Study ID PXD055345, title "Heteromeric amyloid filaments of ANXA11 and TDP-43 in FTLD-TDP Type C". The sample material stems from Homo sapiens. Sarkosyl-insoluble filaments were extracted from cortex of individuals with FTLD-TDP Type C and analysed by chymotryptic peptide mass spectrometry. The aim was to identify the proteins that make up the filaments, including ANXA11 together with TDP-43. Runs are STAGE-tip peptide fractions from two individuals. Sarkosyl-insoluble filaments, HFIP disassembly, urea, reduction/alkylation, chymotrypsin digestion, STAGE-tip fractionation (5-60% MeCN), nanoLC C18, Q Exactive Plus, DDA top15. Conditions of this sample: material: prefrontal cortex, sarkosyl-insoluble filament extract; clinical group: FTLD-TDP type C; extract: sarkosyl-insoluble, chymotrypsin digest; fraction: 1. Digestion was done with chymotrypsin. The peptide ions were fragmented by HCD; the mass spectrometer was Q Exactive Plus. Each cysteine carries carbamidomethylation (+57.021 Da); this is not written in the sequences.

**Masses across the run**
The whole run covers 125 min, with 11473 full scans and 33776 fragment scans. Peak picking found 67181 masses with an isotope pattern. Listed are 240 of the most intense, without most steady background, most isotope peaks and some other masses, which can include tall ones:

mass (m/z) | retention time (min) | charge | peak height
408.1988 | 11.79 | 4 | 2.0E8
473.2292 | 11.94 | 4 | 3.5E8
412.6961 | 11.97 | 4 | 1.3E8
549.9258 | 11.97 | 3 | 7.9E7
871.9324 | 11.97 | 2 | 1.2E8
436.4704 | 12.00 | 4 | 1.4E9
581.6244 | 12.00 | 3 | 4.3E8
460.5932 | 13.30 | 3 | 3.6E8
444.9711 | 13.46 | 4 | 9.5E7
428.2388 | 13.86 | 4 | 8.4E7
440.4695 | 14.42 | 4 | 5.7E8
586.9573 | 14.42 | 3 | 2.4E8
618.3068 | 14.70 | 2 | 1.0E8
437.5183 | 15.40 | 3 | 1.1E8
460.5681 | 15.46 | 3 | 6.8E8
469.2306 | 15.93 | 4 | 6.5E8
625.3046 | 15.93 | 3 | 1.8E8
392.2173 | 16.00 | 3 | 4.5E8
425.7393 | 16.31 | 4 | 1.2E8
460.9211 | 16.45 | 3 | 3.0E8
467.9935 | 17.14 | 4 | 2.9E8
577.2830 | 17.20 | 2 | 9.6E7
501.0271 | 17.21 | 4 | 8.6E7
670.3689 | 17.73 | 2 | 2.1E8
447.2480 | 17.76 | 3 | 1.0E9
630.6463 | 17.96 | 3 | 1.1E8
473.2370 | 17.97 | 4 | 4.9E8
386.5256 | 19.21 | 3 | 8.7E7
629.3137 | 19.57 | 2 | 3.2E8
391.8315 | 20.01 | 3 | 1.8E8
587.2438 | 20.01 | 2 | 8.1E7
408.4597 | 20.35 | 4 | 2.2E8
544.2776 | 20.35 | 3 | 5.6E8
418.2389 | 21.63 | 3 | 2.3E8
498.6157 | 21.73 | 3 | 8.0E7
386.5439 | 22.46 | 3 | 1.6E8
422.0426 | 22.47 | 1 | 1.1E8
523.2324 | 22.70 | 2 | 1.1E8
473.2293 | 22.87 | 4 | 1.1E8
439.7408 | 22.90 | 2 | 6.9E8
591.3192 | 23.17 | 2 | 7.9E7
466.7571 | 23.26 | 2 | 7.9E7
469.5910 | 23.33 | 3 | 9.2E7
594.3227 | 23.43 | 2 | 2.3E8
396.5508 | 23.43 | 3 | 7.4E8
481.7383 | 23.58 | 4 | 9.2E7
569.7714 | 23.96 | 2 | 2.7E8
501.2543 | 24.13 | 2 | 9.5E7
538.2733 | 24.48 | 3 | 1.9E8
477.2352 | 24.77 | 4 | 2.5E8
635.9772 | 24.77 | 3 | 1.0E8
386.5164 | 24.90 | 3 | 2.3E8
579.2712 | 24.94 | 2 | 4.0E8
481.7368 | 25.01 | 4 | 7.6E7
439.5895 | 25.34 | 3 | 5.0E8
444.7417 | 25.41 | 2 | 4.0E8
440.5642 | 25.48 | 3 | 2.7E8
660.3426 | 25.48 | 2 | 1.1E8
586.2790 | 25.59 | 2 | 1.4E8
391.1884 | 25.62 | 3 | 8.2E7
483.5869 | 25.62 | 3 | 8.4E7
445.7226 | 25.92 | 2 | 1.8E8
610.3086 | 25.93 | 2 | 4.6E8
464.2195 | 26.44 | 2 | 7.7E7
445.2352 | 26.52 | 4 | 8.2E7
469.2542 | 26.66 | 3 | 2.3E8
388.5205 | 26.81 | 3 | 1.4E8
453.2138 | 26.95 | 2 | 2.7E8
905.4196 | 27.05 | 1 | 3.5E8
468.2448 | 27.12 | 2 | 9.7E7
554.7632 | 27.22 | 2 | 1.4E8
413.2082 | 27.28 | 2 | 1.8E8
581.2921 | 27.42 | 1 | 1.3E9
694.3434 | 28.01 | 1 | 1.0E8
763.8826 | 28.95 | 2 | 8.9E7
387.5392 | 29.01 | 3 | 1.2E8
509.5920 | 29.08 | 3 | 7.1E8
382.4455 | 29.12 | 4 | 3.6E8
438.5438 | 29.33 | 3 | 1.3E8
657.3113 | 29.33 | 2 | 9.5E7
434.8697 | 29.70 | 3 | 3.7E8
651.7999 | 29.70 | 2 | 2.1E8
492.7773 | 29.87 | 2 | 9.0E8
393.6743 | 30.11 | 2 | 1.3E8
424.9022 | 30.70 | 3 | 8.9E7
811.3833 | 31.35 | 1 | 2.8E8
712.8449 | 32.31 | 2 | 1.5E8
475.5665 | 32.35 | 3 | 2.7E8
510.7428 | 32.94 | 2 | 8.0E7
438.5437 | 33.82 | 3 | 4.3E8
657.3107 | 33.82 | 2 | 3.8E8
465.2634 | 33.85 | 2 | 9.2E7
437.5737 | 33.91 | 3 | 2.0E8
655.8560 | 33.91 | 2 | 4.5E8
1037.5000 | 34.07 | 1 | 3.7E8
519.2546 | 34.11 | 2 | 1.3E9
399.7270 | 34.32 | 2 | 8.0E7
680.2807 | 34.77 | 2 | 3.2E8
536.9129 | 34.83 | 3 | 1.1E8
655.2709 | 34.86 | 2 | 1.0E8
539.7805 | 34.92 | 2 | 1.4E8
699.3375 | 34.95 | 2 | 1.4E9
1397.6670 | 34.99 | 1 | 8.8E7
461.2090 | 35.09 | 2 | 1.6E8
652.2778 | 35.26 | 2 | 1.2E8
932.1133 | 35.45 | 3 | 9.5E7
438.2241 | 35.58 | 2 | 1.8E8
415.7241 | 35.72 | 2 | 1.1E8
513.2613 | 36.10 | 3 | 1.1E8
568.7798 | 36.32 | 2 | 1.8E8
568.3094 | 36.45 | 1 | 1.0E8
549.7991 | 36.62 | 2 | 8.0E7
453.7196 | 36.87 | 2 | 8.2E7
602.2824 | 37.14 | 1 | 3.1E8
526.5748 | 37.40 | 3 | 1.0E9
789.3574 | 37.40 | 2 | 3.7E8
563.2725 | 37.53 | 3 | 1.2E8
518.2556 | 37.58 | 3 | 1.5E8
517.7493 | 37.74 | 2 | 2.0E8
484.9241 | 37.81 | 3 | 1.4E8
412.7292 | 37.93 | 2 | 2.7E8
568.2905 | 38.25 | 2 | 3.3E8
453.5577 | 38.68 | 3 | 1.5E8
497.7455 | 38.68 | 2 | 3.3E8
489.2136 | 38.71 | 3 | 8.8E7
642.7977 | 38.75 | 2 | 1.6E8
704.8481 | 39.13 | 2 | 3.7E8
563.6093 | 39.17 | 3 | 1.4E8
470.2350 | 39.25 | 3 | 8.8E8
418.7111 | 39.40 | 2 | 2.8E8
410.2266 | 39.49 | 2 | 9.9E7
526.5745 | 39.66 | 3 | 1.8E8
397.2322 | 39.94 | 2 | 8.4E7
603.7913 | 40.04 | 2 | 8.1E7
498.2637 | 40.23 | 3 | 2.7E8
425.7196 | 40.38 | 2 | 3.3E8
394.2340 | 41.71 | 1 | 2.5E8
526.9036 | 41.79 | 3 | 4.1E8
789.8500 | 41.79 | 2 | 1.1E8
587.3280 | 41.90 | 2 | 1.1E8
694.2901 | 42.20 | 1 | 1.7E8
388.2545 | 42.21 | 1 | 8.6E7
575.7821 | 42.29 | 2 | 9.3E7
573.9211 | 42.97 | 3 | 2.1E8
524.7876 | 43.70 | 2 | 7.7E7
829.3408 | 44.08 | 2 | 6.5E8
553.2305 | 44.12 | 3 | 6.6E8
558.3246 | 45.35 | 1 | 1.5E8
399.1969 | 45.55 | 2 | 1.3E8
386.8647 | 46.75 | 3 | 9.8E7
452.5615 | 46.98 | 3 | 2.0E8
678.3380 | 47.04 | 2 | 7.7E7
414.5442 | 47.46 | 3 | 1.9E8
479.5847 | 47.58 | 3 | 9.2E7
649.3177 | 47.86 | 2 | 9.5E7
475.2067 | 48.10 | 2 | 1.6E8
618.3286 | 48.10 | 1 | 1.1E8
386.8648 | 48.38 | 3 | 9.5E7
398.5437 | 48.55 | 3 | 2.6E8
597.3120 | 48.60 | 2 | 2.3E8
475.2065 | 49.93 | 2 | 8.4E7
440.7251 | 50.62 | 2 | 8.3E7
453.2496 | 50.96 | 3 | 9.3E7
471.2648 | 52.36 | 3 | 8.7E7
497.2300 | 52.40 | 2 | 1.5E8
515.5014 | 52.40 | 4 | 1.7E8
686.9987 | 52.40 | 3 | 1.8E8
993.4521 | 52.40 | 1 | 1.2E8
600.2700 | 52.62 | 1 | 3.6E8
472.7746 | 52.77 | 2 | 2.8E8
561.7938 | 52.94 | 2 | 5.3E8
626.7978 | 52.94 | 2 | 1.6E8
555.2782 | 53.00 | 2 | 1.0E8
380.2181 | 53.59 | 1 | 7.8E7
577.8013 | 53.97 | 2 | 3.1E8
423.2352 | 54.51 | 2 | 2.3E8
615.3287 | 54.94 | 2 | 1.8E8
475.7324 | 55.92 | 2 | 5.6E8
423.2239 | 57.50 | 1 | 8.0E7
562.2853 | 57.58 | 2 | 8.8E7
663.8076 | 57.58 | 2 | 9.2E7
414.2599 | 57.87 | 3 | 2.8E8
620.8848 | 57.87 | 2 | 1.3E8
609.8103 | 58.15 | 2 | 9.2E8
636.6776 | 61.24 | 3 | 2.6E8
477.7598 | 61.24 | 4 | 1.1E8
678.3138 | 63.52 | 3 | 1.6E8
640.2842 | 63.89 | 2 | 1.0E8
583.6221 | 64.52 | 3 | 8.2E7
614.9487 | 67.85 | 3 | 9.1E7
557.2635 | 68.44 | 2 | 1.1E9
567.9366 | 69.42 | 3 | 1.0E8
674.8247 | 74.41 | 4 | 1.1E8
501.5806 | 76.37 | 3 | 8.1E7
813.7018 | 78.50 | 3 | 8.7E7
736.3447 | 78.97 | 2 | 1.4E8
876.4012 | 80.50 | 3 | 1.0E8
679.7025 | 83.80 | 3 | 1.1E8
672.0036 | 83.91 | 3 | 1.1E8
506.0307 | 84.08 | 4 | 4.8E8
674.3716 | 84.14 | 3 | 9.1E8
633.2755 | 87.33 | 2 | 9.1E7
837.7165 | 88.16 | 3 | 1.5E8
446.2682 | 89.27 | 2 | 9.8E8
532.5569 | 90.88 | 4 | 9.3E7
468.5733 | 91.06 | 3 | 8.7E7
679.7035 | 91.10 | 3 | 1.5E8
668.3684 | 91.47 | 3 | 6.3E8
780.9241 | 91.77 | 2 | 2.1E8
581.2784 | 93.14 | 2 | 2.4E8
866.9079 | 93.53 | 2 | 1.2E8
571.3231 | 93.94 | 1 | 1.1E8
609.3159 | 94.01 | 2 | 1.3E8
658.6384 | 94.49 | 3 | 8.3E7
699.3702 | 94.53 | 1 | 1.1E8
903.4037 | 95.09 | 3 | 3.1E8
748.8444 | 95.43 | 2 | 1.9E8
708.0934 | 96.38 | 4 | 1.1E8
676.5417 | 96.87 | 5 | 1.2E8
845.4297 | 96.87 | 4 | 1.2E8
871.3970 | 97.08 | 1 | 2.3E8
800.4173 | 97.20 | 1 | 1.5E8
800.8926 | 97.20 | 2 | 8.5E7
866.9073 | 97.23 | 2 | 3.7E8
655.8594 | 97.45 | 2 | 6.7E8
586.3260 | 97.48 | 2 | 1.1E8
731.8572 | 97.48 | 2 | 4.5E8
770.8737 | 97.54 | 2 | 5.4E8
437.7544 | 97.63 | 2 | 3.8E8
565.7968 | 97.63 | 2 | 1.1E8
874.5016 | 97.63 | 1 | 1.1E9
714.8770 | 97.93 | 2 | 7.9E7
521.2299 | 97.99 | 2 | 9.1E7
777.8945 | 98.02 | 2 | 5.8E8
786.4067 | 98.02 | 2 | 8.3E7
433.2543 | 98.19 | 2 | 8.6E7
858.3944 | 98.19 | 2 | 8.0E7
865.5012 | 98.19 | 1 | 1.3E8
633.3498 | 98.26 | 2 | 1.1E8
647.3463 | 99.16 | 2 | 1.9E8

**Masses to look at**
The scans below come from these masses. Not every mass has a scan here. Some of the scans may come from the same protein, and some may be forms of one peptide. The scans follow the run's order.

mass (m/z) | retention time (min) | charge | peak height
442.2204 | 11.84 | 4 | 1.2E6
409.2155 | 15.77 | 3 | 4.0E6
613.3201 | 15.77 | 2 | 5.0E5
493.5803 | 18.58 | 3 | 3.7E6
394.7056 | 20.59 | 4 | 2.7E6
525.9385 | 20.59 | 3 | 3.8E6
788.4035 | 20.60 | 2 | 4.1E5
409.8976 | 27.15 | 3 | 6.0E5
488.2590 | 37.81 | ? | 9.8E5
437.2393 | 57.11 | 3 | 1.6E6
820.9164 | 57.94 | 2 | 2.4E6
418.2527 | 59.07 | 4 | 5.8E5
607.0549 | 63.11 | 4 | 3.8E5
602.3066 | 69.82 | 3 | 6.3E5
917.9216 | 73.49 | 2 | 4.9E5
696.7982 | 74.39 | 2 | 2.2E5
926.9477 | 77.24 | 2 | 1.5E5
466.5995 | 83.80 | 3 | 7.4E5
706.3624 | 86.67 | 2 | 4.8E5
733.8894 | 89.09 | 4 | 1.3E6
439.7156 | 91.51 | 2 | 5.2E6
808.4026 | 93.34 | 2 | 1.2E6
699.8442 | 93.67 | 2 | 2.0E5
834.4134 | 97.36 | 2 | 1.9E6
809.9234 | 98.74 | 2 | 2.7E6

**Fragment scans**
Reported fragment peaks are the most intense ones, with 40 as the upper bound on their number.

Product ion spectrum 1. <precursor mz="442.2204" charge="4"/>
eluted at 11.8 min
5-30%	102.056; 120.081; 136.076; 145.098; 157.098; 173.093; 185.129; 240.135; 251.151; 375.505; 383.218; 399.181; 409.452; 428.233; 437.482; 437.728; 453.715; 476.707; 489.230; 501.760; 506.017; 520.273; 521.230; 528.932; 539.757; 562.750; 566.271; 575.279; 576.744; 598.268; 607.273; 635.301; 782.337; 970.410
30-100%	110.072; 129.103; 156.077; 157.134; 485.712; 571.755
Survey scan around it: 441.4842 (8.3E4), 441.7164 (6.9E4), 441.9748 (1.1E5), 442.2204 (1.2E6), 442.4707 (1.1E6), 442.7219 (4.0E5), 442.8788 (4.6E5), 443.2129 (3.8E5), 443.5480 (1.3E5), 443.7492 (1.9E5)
Shortlist: none found

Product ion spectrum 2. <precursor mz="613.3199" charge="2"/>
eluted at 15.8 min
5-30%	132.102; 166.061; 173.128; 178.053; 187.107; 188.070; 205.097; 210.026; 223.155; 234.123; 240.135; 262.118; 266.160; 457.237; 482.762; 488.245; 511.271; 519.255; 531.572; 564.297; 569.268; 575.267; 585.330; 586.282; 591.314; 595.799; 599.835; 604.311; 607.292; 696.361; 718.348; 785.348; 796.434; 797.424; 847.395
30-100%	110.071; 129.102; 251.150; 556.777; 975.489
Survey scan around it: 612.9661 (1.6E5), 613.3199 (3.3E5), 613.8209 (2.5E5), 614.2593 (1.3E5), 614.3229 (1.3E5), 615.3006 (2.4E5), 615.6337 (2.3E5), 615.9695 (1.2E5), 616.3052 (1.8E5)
Shortlist:
1. LHKEAQKEGW (prob. 0.99)
What each peak is:
immonium H: 110.071
y1: 205.097
a2: 223.155
b2: 251.150
y2: 262.118
internal HK: 266.160
internal KEAQ: 457.237
b8++: 482.762
y8++: 488.245
b9++: 511.271
y4: 519.255
y9++: 556.777
p-H2O++: 604.311
y6: 718.348
y7: 847.395
y8: 975.489

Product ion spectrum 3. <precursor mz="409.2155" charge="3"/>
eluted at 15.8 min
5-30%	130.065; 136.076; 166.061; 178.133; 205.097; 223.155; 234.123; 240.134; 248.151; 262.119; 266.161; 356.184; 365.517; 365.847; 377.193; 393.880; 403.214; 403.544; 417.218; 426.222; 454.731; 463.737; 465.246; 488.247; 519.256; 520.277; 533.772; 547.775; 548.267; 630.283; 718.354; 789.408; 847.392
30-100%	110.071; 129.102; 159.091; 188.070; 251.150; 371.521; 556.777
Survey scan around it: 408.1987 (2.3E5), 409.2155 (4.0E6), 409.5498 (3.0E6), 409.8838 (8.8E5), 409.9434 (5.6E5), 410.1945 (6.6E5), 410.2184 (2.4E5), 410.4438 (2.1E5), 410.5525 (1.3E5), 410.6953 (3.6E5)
The same neutral mass as scan 2, at another charge and at about the same time. The peaks in common include scan 2's b2, y1, y2, y4, y6, y7, y8++ and y9++.
Shortlist:
1. LHKEAQKEGW (prob. 0.99)
What each peak is:
immonium H: 110.071
immonium W: 159.091
y1: 205.097
a2: 223.155
b2: 251.150
y2: 262.119
internal HK: 266.161
y9+++: 371.521
p-H2O+++: 403.214
p-NH3+++: 403.544
y8++: 488.247
y4: 519.256
y9-H2O++: 547.775
y9-NH3++: 548.267
y9++: 556.777
y5-NH3: 630.283
y6: 718.354
y7: 847.392

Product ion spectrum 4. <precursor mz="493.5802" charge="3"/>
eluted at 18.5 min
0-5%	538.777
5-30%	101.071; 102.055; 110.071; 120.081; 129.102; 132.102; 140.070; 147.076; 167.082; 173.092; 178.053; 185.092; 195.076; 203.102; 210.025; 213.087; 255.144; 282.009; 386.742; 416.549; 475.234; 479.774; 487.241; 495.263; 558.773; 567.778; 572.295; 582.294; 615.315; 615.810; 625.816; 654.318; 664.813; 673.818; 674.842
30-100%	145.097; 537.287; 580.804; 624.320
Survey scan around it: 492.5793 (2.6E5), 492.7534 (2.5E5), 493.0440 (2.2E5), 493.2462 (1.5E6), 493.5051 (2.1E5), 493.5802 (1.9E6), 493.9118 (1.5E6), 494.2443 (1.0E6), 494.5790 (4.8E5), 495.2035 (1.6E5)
Shortlist:
1. ETSSDADRAREKL selected as M+1 (prob. 0.99)
What each peak is:
a1: 102.055
y1: 132.102
a2: 203.102
b2-H2O: 213.087
y6++: 386.742
y11+++: 416.549
y8++: 479.774
p-H2O+++: 487.241
y9++: 537.287
y10-NH3++: 572.295
y10++: 580.804
y11-H2O++: 615.315
y11-NH3++: 615.810
y11++: 624.320
b12-H2O++: 664.813
b12++: 673.818
y12++: 674.842

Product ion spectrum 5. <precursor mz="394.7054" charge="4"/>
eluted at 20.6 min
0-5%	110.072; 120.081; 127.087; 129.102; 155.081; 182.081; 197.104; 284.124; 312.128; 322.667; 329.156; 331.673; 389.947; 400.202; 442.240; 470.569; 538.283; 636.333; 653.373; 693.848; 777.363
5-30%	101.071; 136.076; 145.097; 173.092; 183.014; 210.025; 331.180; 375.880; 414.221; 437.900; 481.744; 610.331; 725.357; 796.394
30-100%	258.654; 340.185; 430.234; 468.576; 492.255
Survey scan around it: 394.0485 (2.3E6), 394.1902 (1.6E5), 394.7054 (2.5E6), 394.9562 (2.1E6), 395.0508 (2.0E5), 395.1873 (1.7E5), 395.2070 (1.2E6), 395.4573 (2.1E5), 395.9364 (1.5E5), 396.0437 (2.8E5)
Shortlist:
1. TADGRLPADQRRGY (prob. 0.99)
What each peak is:
immonium Q: 101.071
immonium Y: 136.076
a2: 145.097
b2-H2O: 155.081
b2: 173.092
y1: 182.081
internal PAD: 284.124
internal DGR: 329.156
y5-NH3++: 331.673
y5++: 340.185
y11+++: 430.234
internal DGRL: 442.240
y12+++: 468.576
y8++: 481.744
y13+++: 492.255
y9++: 538.283
y11-NH3++: 636.333
y12-NH3++: 693.848
y6-NH3: 777.363

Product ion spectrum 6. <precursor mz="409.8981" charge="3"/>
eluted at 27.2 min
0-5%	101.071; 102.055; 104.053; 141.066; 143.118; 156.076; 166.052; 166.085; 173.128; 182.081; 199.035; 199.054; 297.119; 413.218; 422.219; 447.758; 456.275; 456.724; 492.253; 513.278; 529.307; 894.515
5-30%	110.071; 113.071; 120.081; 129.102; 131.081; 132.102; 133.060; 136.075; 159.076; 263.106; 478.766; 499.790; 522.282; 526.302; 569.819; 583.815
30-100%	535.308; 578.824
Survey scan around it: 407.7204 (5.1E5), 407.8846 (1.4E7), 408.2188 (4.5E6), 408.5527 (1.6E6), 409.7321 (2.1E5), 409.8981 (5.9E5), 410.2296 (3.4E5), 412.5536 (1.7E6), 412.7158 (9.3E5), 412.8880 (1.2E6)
Shortlist:
1. ASASPRRQEIL (prob. 0.98)
What each peak is:
immonium Q: 101.071
immonium E: 102.055
a2: 131.081
y1: 132.102
b2-H2O: 141.066
b2: 159.076
y7-NH3++: 447.758
y7++: 456.275
b9++: 492.253
y8++: 499.790
y9-H2O++: 526.302
y9++: 535.308
y10-H2O++: 569.819
y10++: 578.824
y7-NH3: 894.515

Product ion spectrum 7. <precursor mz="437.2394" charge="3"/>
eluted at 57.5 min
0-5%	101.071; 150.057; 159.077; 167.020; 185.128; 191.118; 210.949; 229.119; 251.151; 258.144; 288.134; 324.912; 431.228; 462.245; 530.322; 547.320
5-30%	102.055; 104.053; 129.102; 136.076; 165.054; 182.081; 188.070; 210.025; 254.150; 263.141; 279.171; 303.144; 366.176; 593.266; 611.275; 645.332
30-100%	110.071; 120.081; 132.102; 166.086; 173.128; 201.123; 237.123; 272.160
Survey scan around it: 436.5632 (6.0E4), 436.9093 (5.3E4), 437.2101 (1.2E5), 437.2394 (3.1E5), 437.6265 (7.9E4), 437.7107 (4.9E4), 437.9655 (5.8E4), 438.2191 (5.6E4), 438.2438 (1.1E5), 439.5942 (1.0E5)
Shortlist: no confident match

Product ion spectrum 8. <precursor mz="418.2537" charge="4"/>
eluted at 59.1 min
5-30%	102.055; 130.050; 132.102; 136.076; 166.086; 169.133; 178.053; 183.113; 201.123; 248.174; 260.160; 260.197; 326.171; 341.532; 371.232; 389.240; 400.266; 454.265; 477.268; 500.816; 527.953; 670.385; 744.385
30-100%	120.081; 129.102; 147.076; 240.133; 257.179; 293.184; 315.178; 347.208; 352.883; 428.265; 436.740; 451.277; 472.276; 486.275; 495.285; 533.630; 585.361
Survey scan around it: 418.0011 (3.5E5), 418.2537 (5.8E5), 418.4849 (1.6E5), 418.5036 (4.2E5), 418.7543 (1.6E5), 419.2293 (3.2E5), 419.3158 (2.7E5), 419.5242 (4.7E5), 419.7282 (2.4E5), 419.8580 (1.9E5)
Shortlist:
1. GTRIIEVSGQKIKLQ (prob. 0.90)
What each peak is:
immonium E: 102.055
y1-NH3: 130.050
y1: 147.076
y2: 260.160
b3: 315.178
y3-NH3: 371.232
a4: 400.266
b4: 428.265
y8++: 451.277
y9++: 500.816
b6: 670.385

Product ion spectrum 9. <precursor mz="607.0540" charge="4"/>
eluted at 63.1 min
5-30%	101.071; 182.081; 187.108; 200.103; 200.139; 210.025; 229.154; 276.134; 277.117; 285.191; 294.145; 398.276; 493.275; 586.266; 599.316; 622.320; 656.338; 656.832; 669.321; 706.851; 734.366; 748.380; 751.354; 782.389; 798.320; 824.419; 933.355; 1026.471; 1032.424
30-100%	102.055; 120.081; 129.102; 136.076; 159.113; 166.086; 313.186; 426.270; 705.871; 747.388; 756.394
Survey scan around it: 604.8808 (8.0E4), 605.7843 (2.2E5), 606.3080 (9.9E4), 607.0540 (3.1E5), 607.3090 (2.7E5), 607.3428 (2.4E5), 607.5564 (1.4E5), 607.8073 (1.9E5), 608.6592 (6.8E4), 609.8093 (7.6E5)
Shortlist:
1. IGNKADLEAQRDVTYEEAKQF (prob. 0.90)
What each peak is:
immonium Q: 101.071
immonium E: 102.055
immonium F: 120.081
immonium Y: 136.076
y1: 166.086
y2-H2O: 276.134
y2-NH3: 277.117
y2: 294.145
y4: 493.275
b6: 599.316
y5: 622.320
b12++: 656.338
b13++: 705.871
b14-H2O++: 747.388
y6: 751.354
b14++: 756.394
b8-NH3: 824.419

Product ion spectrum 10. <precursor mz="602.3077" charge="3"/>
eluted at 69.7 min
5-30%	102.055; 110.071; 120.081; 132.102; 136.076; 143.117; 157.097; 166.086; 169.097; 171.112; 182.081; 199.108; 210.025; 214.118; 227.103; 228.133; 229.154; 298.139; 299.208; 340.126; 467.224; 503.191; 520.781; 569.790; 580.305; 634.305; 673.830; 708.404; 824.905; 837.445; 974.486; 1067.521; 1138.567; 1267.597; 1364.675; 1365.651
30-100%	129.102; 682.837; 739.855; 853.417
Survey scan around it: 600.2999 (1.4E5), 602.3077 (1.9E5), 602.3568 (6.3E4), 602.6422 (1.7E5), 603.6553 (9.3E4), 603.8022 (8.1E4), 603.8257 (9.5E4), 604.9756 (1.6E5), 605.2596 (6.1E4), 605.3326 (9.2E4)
Shortlist:
1. VGGLNPEATEEKIREY (prob. 0.99)
What each peak is:
immonium E: 102.055
a2: 129.102
immonium Y: 136.076
internal GL-CO: 143.117
b2: 157.097
internal GL: 171.112
y1: 182.081
internal PE-CO: 199.108
b3: 214.118
internal PE: 227.103
internal LN: 228.133
internal PEA: 298.139
y3: 467.224
y9++: 569.790
y4: 580.305
y10++: 634.305
y11-H2O++: 673.830
y11++: 682.837
y5: 708.404
y12++: 739.855
y14++: 824.905
y6: 837.445
y15++: 853.417
y8: 1067.521
y9: 1138.567
y10: 1267.597
y11: 1364.675

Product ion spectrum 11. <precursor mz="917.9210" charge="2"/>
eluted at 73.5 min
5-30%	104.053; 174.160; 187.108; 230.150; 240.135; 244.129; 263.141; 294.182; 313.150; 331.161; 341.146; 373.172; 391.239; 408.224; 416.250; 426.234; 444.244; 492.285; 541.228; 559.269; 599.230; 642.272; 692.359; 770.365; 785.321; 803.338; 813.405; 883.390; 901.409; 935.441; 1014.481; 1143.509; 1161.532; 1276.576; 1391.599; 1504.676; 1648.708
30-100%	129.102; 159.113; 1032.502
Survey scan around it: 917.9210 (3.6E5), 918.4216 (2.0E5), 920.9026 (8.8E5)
Shortlist:
1. SVGSLDDEPGGEAETKML (prob. 0.99)
What each peak is:
immonium M: 104.053
a2: 159.113
b2: 187.108
internal TK: 230.150
b3: 244.129
y2: 263.141
b4-H2O: 313.150
b4: 331.161
internal EPGG: 341.146
internal GSLD: 373.172
y3: 391.239
a5: 416.250
b5-H2O: 426.234
b5: 444.244
y4: 492.285
b6: 559.269
y6: 692.359
b8-H2O: 785.321
b8: 803.338
y9: 935.441
y10-H2O: 1014.481
y10: 1032.502
y11: 1161.532
y12: 1276.576
y13: 1391.599
y14: 1504.676
y16: 1648.708

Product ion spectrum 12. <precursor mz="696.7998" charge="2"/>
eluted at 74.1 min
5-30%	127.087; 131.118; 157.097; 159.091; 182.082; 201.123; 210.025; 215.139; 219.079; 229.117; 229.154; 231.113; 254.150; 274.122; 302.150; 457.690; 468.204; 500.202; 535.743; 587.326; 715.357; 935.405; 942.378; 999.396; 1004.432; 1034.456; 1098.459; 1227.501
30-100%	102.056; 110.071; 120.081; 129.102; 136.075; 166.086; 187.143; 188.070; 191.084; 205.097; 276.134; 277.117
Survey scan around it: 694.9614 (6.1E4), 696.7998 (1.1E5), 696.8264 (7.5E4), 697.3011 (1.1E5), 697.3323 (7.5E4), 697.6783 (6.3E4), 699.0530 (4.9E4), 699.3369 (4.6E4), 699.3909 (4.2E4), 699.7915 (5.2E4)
Shortlist:
1. M[Oxidation]ADCPHTIGVEF (prob. 0.90)
What each peak is:
immonium E: 102.056
immonium H: 110.071
immonium F: 120.081
y1: 166.086
a2: 191.084
b2: 219.079
y2-H2O: 277.117
b9++: 500.202
b9-CH4SO: 935.405
b8: 942.378
b9: 999.396
b10: 1098.459
b11: 1227.501

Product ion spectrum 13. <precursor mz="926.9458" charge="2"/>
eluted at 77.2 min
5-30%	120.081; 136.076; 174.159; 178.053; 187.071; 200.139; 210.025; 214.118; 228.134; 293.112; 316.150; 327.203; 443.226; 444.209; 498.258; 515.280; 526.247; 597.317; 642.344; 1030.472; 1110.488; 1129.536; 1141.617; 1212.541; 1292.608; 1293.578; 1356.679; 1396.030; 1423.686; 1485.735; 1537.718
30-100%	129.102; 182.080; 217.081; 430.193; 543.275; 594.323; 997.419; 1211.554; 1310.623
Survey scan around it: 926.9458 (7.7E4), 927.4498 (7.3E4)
Shortlist:
1. TDVNIVTIRENTEGEY (prob. 0.99)
What each peak is:
immonium Y: 136.076
y1: 182.080
internal EG: 187.071
internal NI-CO: 200.139
internal VN: 214.118
b2: 217.081
internal NI: 228.134
y2-H2O: 293.112
b3: 316.150
internal VNI: 327.203
b4: 430.193
a5: 515.280
b5-NH3: 526.247
b5: 543.275
b6: 642.344
y8: 997.419
b10: 1141.617
y10: 1211.554
y11-H2O: 1292.608
y11-NH3: 1293.578
y11: 1310.623
y12: 1423.686
b13: 1485.735

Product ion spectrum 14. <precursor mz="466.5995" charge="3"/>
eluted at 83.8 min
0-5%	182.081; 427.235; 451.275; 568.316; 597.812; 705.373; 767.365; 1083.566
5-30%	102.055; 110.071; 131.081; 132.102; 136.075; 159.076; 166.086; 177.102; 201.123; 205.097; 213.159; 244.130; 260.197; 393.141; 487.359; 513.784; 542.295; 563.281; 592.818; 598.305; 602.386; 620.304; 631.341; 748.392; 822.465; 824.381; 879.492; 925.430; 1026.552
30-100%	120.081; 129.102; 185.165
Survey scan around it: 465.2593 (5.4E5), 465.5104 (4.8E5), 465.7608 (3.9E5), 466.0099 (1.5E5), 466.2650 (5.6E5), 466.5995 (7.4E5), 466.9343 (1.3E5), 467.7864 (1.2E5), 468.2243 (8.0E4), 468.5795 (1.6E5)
Shortlist:
1. VLTGFGGYDKVKL selected as M+1 (prob. 0.99)
What each peak is:
immonium F: 120.081
internal TG-CO: 131.081
y1: 132.102
immonium Y: 136.075
internal TG: 159.076
internal GF-CO: 177.102
a2: 185.165
internal GF: 205.097
b2: 213.159
internal DK: 244.130
y2: 260.197
internal GGYD: 393.141
y4: 487.359
y9++: 513.784
y10++: 542.295
y11++: 592.818
y5: 602.386
y7: 822.465
y8: 879.492
y9: 1026.552

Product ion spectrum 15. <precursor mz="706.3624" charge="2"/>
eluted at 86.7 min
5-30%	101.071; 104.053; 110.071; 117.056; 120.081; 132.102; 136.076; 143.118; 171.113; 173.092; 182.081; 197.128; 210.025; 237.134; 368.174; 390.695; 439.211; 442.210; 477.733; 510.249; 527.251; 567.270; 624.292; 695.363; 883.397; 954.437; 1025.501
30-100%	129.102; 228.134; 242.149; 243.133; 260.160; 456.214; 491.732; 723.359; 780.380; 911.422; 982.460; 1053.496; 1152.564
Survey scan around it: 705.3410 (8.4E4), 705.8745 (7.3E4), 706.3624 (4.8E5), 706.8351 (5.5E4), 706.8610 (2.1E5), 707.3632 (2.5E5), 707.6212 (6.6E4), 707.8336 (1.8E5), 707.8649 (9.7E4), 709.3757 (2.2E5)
Shortlist:
1. VHMAAGGVGMAAVQL (prob. 0.99)
What each peak is:
immonium Q: 101.071
immonium M: 104.053
immonium H: 110.071
y1: 132.102
internal AV-CO: 143.118
internal AV: 171.113
internal VQ: 228.134
b2: 237.134
y2-H2O: 242.149
y2-NH3: 243.133
y2: 260.160
b3: 368.174
b9++: 390.695
b4: 439.211
b10++: 456.214
b11++: 491.732
b5: 510.249
b12++: 527.251
b6: 567.270
b7: 624.292
a8: 695.363
b8: 723.359
b9: 780.380
b10: 911.422
b11: 982.460
a12: 1025.501
b12: 1053.496
b13: 1152.564

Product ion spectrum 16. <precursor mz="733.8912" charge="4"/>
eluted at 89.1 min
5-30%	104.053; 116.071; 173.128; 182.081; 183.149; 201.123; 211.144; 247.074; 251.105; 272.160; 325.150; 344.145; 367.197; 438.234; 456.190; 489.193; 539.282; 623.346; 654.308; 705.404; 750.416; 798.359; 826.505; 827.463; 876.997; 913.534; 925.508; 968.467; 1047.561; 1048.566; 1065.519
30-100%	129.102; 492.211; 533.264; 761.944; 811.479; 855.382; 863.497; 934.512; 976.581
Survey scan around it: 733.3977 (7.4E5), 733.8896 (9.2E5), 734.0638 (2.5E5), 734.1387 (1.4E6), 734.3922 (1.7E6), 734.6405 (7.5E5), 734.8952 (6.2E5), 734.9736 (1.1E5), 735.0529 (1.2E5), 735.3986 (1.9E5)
Shortlist:
1. VDEIKKISPKGVDIVMDPLGGSDTAKGY (prob. 0.99)
What each peak is:
immonium M: 104.053
internal IS-CO: 173.128
y1: 182.081
internal PL-CO: 183.149
internal IS: 201.123
internal PL: 211.144
internal MD: 247.074
b3: 344.145
y3: 367.197
y4: 438.234
y11++: 533.264
y5: 539.282
b17+++: 623.346
y6: 654.308
b13++: 705.404
b14++: 761.944
y8: 798.359
b15++: 811.479
b7: 826.505
y9: 855.382
b16++: 876.997
b8: 913.534
b17-H2O++: 925.508
b17++: 934.512
y10: 968.467
y11: 1065.519

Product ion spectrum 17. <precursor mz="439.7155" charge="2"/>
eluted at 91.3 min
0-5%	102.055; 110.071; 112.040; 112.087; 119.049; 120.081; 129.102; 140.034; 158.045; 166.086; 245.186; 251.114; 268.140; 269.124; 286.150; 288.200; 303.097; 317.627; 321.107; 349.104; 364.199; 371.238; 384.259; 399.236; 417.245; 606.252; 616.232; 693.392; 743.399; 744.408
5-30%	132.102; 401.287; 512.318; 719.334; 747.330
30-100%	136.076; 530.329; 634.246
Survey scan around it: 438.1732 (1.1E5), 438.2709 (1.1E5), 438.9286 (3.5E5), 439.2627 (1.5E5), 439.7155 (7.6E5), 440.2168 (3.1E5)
Shortlist:
1. DMACRII (prob. 0.45)
2. CGMERLL (prob. 0.15)
What each peak is for the first candidate:
immonium R-NH3: 112.087
y1: 132.102
y2: 245.186
b5++: 317.627
y3-NH3: 384.259
y3: 401.287
a5: 606.252
b5-H2O: 616.232
b5: 634.246
a6: 719.334
b6: 747.330

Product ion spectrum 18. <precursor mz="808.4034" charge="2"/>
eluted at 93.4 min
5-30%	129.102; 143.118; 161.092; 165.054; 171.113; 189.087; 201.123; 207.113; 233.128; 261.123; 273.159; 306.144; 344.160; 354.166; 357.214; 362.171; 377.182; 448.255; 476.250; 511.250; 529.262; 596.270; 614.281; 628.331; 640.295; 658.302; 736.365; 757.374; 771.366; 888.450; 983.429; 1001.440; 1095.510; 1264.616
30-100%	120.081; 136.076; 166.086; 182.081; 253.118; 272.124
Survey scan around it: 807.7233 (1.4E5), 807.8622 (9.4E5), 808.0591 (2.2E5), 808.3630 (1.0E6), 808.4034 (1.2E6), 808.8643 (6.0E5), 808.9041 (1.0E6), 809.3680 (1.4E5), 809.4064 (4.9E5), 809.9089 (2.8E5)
Shortlist:
1. AVTGFPYPTTGTAVAY (prob. 0.90)
What each peak is:
immonium F: 120.081
immonium Y: 136.076
a2: 143.118
b2: 171.113
y1: 182.081
y2: 253.118
internal TGF: 306.144
internal YPT-H2O: 344.160
internal YPT: 362.171
a5: 448.255
b5: 476.250
internal PTTGTA: 529.262
b7: 736.365
b13: 1264.616

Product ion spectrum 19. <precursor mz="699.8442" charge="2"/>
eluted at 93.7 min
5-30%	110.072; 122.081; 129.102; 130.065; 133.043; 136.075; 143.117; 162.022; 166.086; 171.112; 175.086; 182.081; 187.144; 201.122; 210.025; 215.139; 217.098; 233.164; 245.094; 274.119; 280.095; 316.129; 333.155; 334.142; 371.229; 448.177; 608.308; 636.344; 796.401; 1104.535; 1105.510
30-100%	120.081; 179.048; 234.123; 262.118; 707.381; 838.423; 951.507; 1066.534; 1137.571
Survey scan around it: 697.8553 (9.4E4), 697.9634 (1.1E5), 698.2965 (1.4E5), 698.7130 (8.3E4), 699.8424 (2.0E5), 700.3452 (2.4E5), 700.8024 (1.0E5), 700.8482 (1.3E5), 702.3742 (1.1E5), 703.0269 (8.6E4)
Shortlist:
1. NFADLMARQGLY (prob. 0.99)
What each peak is:
immonium F: 120.081
immonium Y: 136.075
internal GL-CO: 143.117
internal GL: 171.112
y1: 182.081
a2: 234.123
b2-NH3: 245.094
b2: 262.118
b3-NH3: 316.129
b3: 333.155
internal FAD: 334.142
b4: 448.177
y5: 636.344
y6: 707.381
y7: 838.423
y8: 951.507
y9: 1066.534
y10: 1137.571

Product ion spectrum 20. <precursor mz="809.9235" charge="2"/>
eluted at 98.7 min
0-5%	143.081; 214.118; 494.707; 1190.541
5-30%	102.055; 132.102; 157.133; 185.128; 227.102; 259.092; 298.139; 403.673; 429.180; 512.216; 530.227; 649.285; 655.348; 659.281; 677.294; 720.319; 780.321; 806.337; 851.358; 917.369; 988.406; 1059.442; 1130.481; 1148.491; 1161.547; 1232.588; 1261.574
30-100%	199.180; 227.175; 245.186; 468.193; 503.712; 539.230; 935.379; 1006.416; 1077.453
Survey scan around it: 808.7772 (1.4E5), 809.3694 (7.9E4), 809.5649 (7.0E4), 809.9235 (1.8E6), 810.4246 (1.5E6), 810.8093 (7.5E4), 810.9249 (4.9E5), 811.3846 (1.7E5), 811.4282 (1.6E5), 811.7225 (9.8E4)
Shortlist:
1. LIPEAMTFEEAAALL (prob. 0.90)
What each peak is:
immonium E: 102.055
y1: 132.102
a2: 199.180
internal AAA: 214.118
b2: 227.175
y2: 245.186
internal PEA: 298.139
internal PEAM: 429.180
internal PEAMT: 530.227
b6: 655.348
internal PEAMTF: 677.294
b10: 1161.547
b11: 1232.588

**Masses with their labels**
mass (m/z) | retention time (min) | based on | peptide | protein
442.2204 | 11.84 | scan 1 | unassigned | -
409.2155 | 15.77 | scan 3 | LHKEAQKEGW | TSFM
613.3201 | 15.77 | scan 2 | LHKEAQKEGW | TSFM
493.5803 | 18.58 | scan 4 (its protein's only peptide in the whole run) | ETSSDADRAREKL selected as M+1 | RBFOX3 (rests on one peptide)
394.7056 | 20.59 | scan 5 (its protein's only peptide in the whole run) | TADGRLPADQRRGY | SLC25A11 (rests on one peptide)
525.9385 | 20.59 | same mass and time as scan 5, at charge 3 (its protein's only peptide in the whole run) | TADGRLPADQRRGY | SLC25A11 (rests on one peptide)
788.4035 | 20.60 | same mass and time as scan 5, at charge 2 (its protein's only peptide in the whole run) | TADGRLPADQRRGY | SLC25A11 (rests on one peptide)
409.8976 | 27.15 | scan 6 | ASASPRRQEIL | ASMTL
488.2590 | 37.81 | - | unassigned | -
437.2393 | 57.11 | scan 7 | unassigned | -
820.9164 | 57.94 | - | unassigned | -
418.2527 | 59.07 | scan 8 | GTRIIEVSGQKIKLQ | RAB14
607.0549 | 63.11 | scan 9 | IGNKADLEAQRDVTYEEAKQF | RAB14
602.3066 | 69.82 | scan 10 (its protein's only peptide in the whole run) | VGGLNPEATEEKIREY | HNRNPAB (or a close relative) (rests on one peptide)
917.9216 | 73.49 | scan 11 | SVGSLDDEPGGEAETKML | TSFM
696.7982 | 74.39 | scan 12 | M[Oxidation]ADCPHTIGVEF | RAB14
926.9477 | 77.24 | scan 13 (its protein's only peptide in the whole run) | TDVNIVTIRENTEGEY | IDH3A (rests on one peptide)
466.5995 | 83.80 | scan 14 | VLTGFGGYDKVKL selected as M+1 | VAT1
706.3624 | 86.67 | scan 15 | VHMAAGGVGMAAVQL | VAT1
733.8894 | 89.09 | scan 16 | VDEIKKISPKGVDIVMDPLGGSDTAKGY | VAT1
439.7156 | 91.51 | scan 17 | DMACRII (only a guess) | -
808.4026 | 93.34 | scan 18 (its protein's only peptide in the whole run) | AVTGFPYPTTGTAVAY | RBFOX3 (rests on one peptide)
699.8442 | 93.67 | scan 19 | NFADLMARQGLY | VAT1
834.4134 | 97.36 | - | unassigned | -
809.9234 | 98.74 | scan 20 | LIPEAMTFEEAAALL | VAT1

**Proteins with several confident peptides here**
- Scans 2, 3 and 11: 2 peptides of Elongation factor Ts, mitochondrial (TSFM, P43897). These scans cover residues 82-91 and 267-284 of its 325 residues.
- Scans 4 and 18: 2 peptides of RNA binding protein fox-1 homolog 3 (RBFOX3, A6NFN3). These scans cover residues 146-158 and 207-222 of its 312 residues.
- Scans 8, 9 and 12: 3 peptides of Ras-related protein Rab-14 (RAB14, P61106). These scans cover residues 37-63 and 122-142 of its 215 residues.
- Scans 14, 15, 16, 19 and 20: 5 peptides of Synaptic vesicle membrane protein VAT-1 homolog (VAT1, Q99536). These scans cover residues 52-64, 89-100, 156-170, 194-208 and 246-273 of its 393 residues.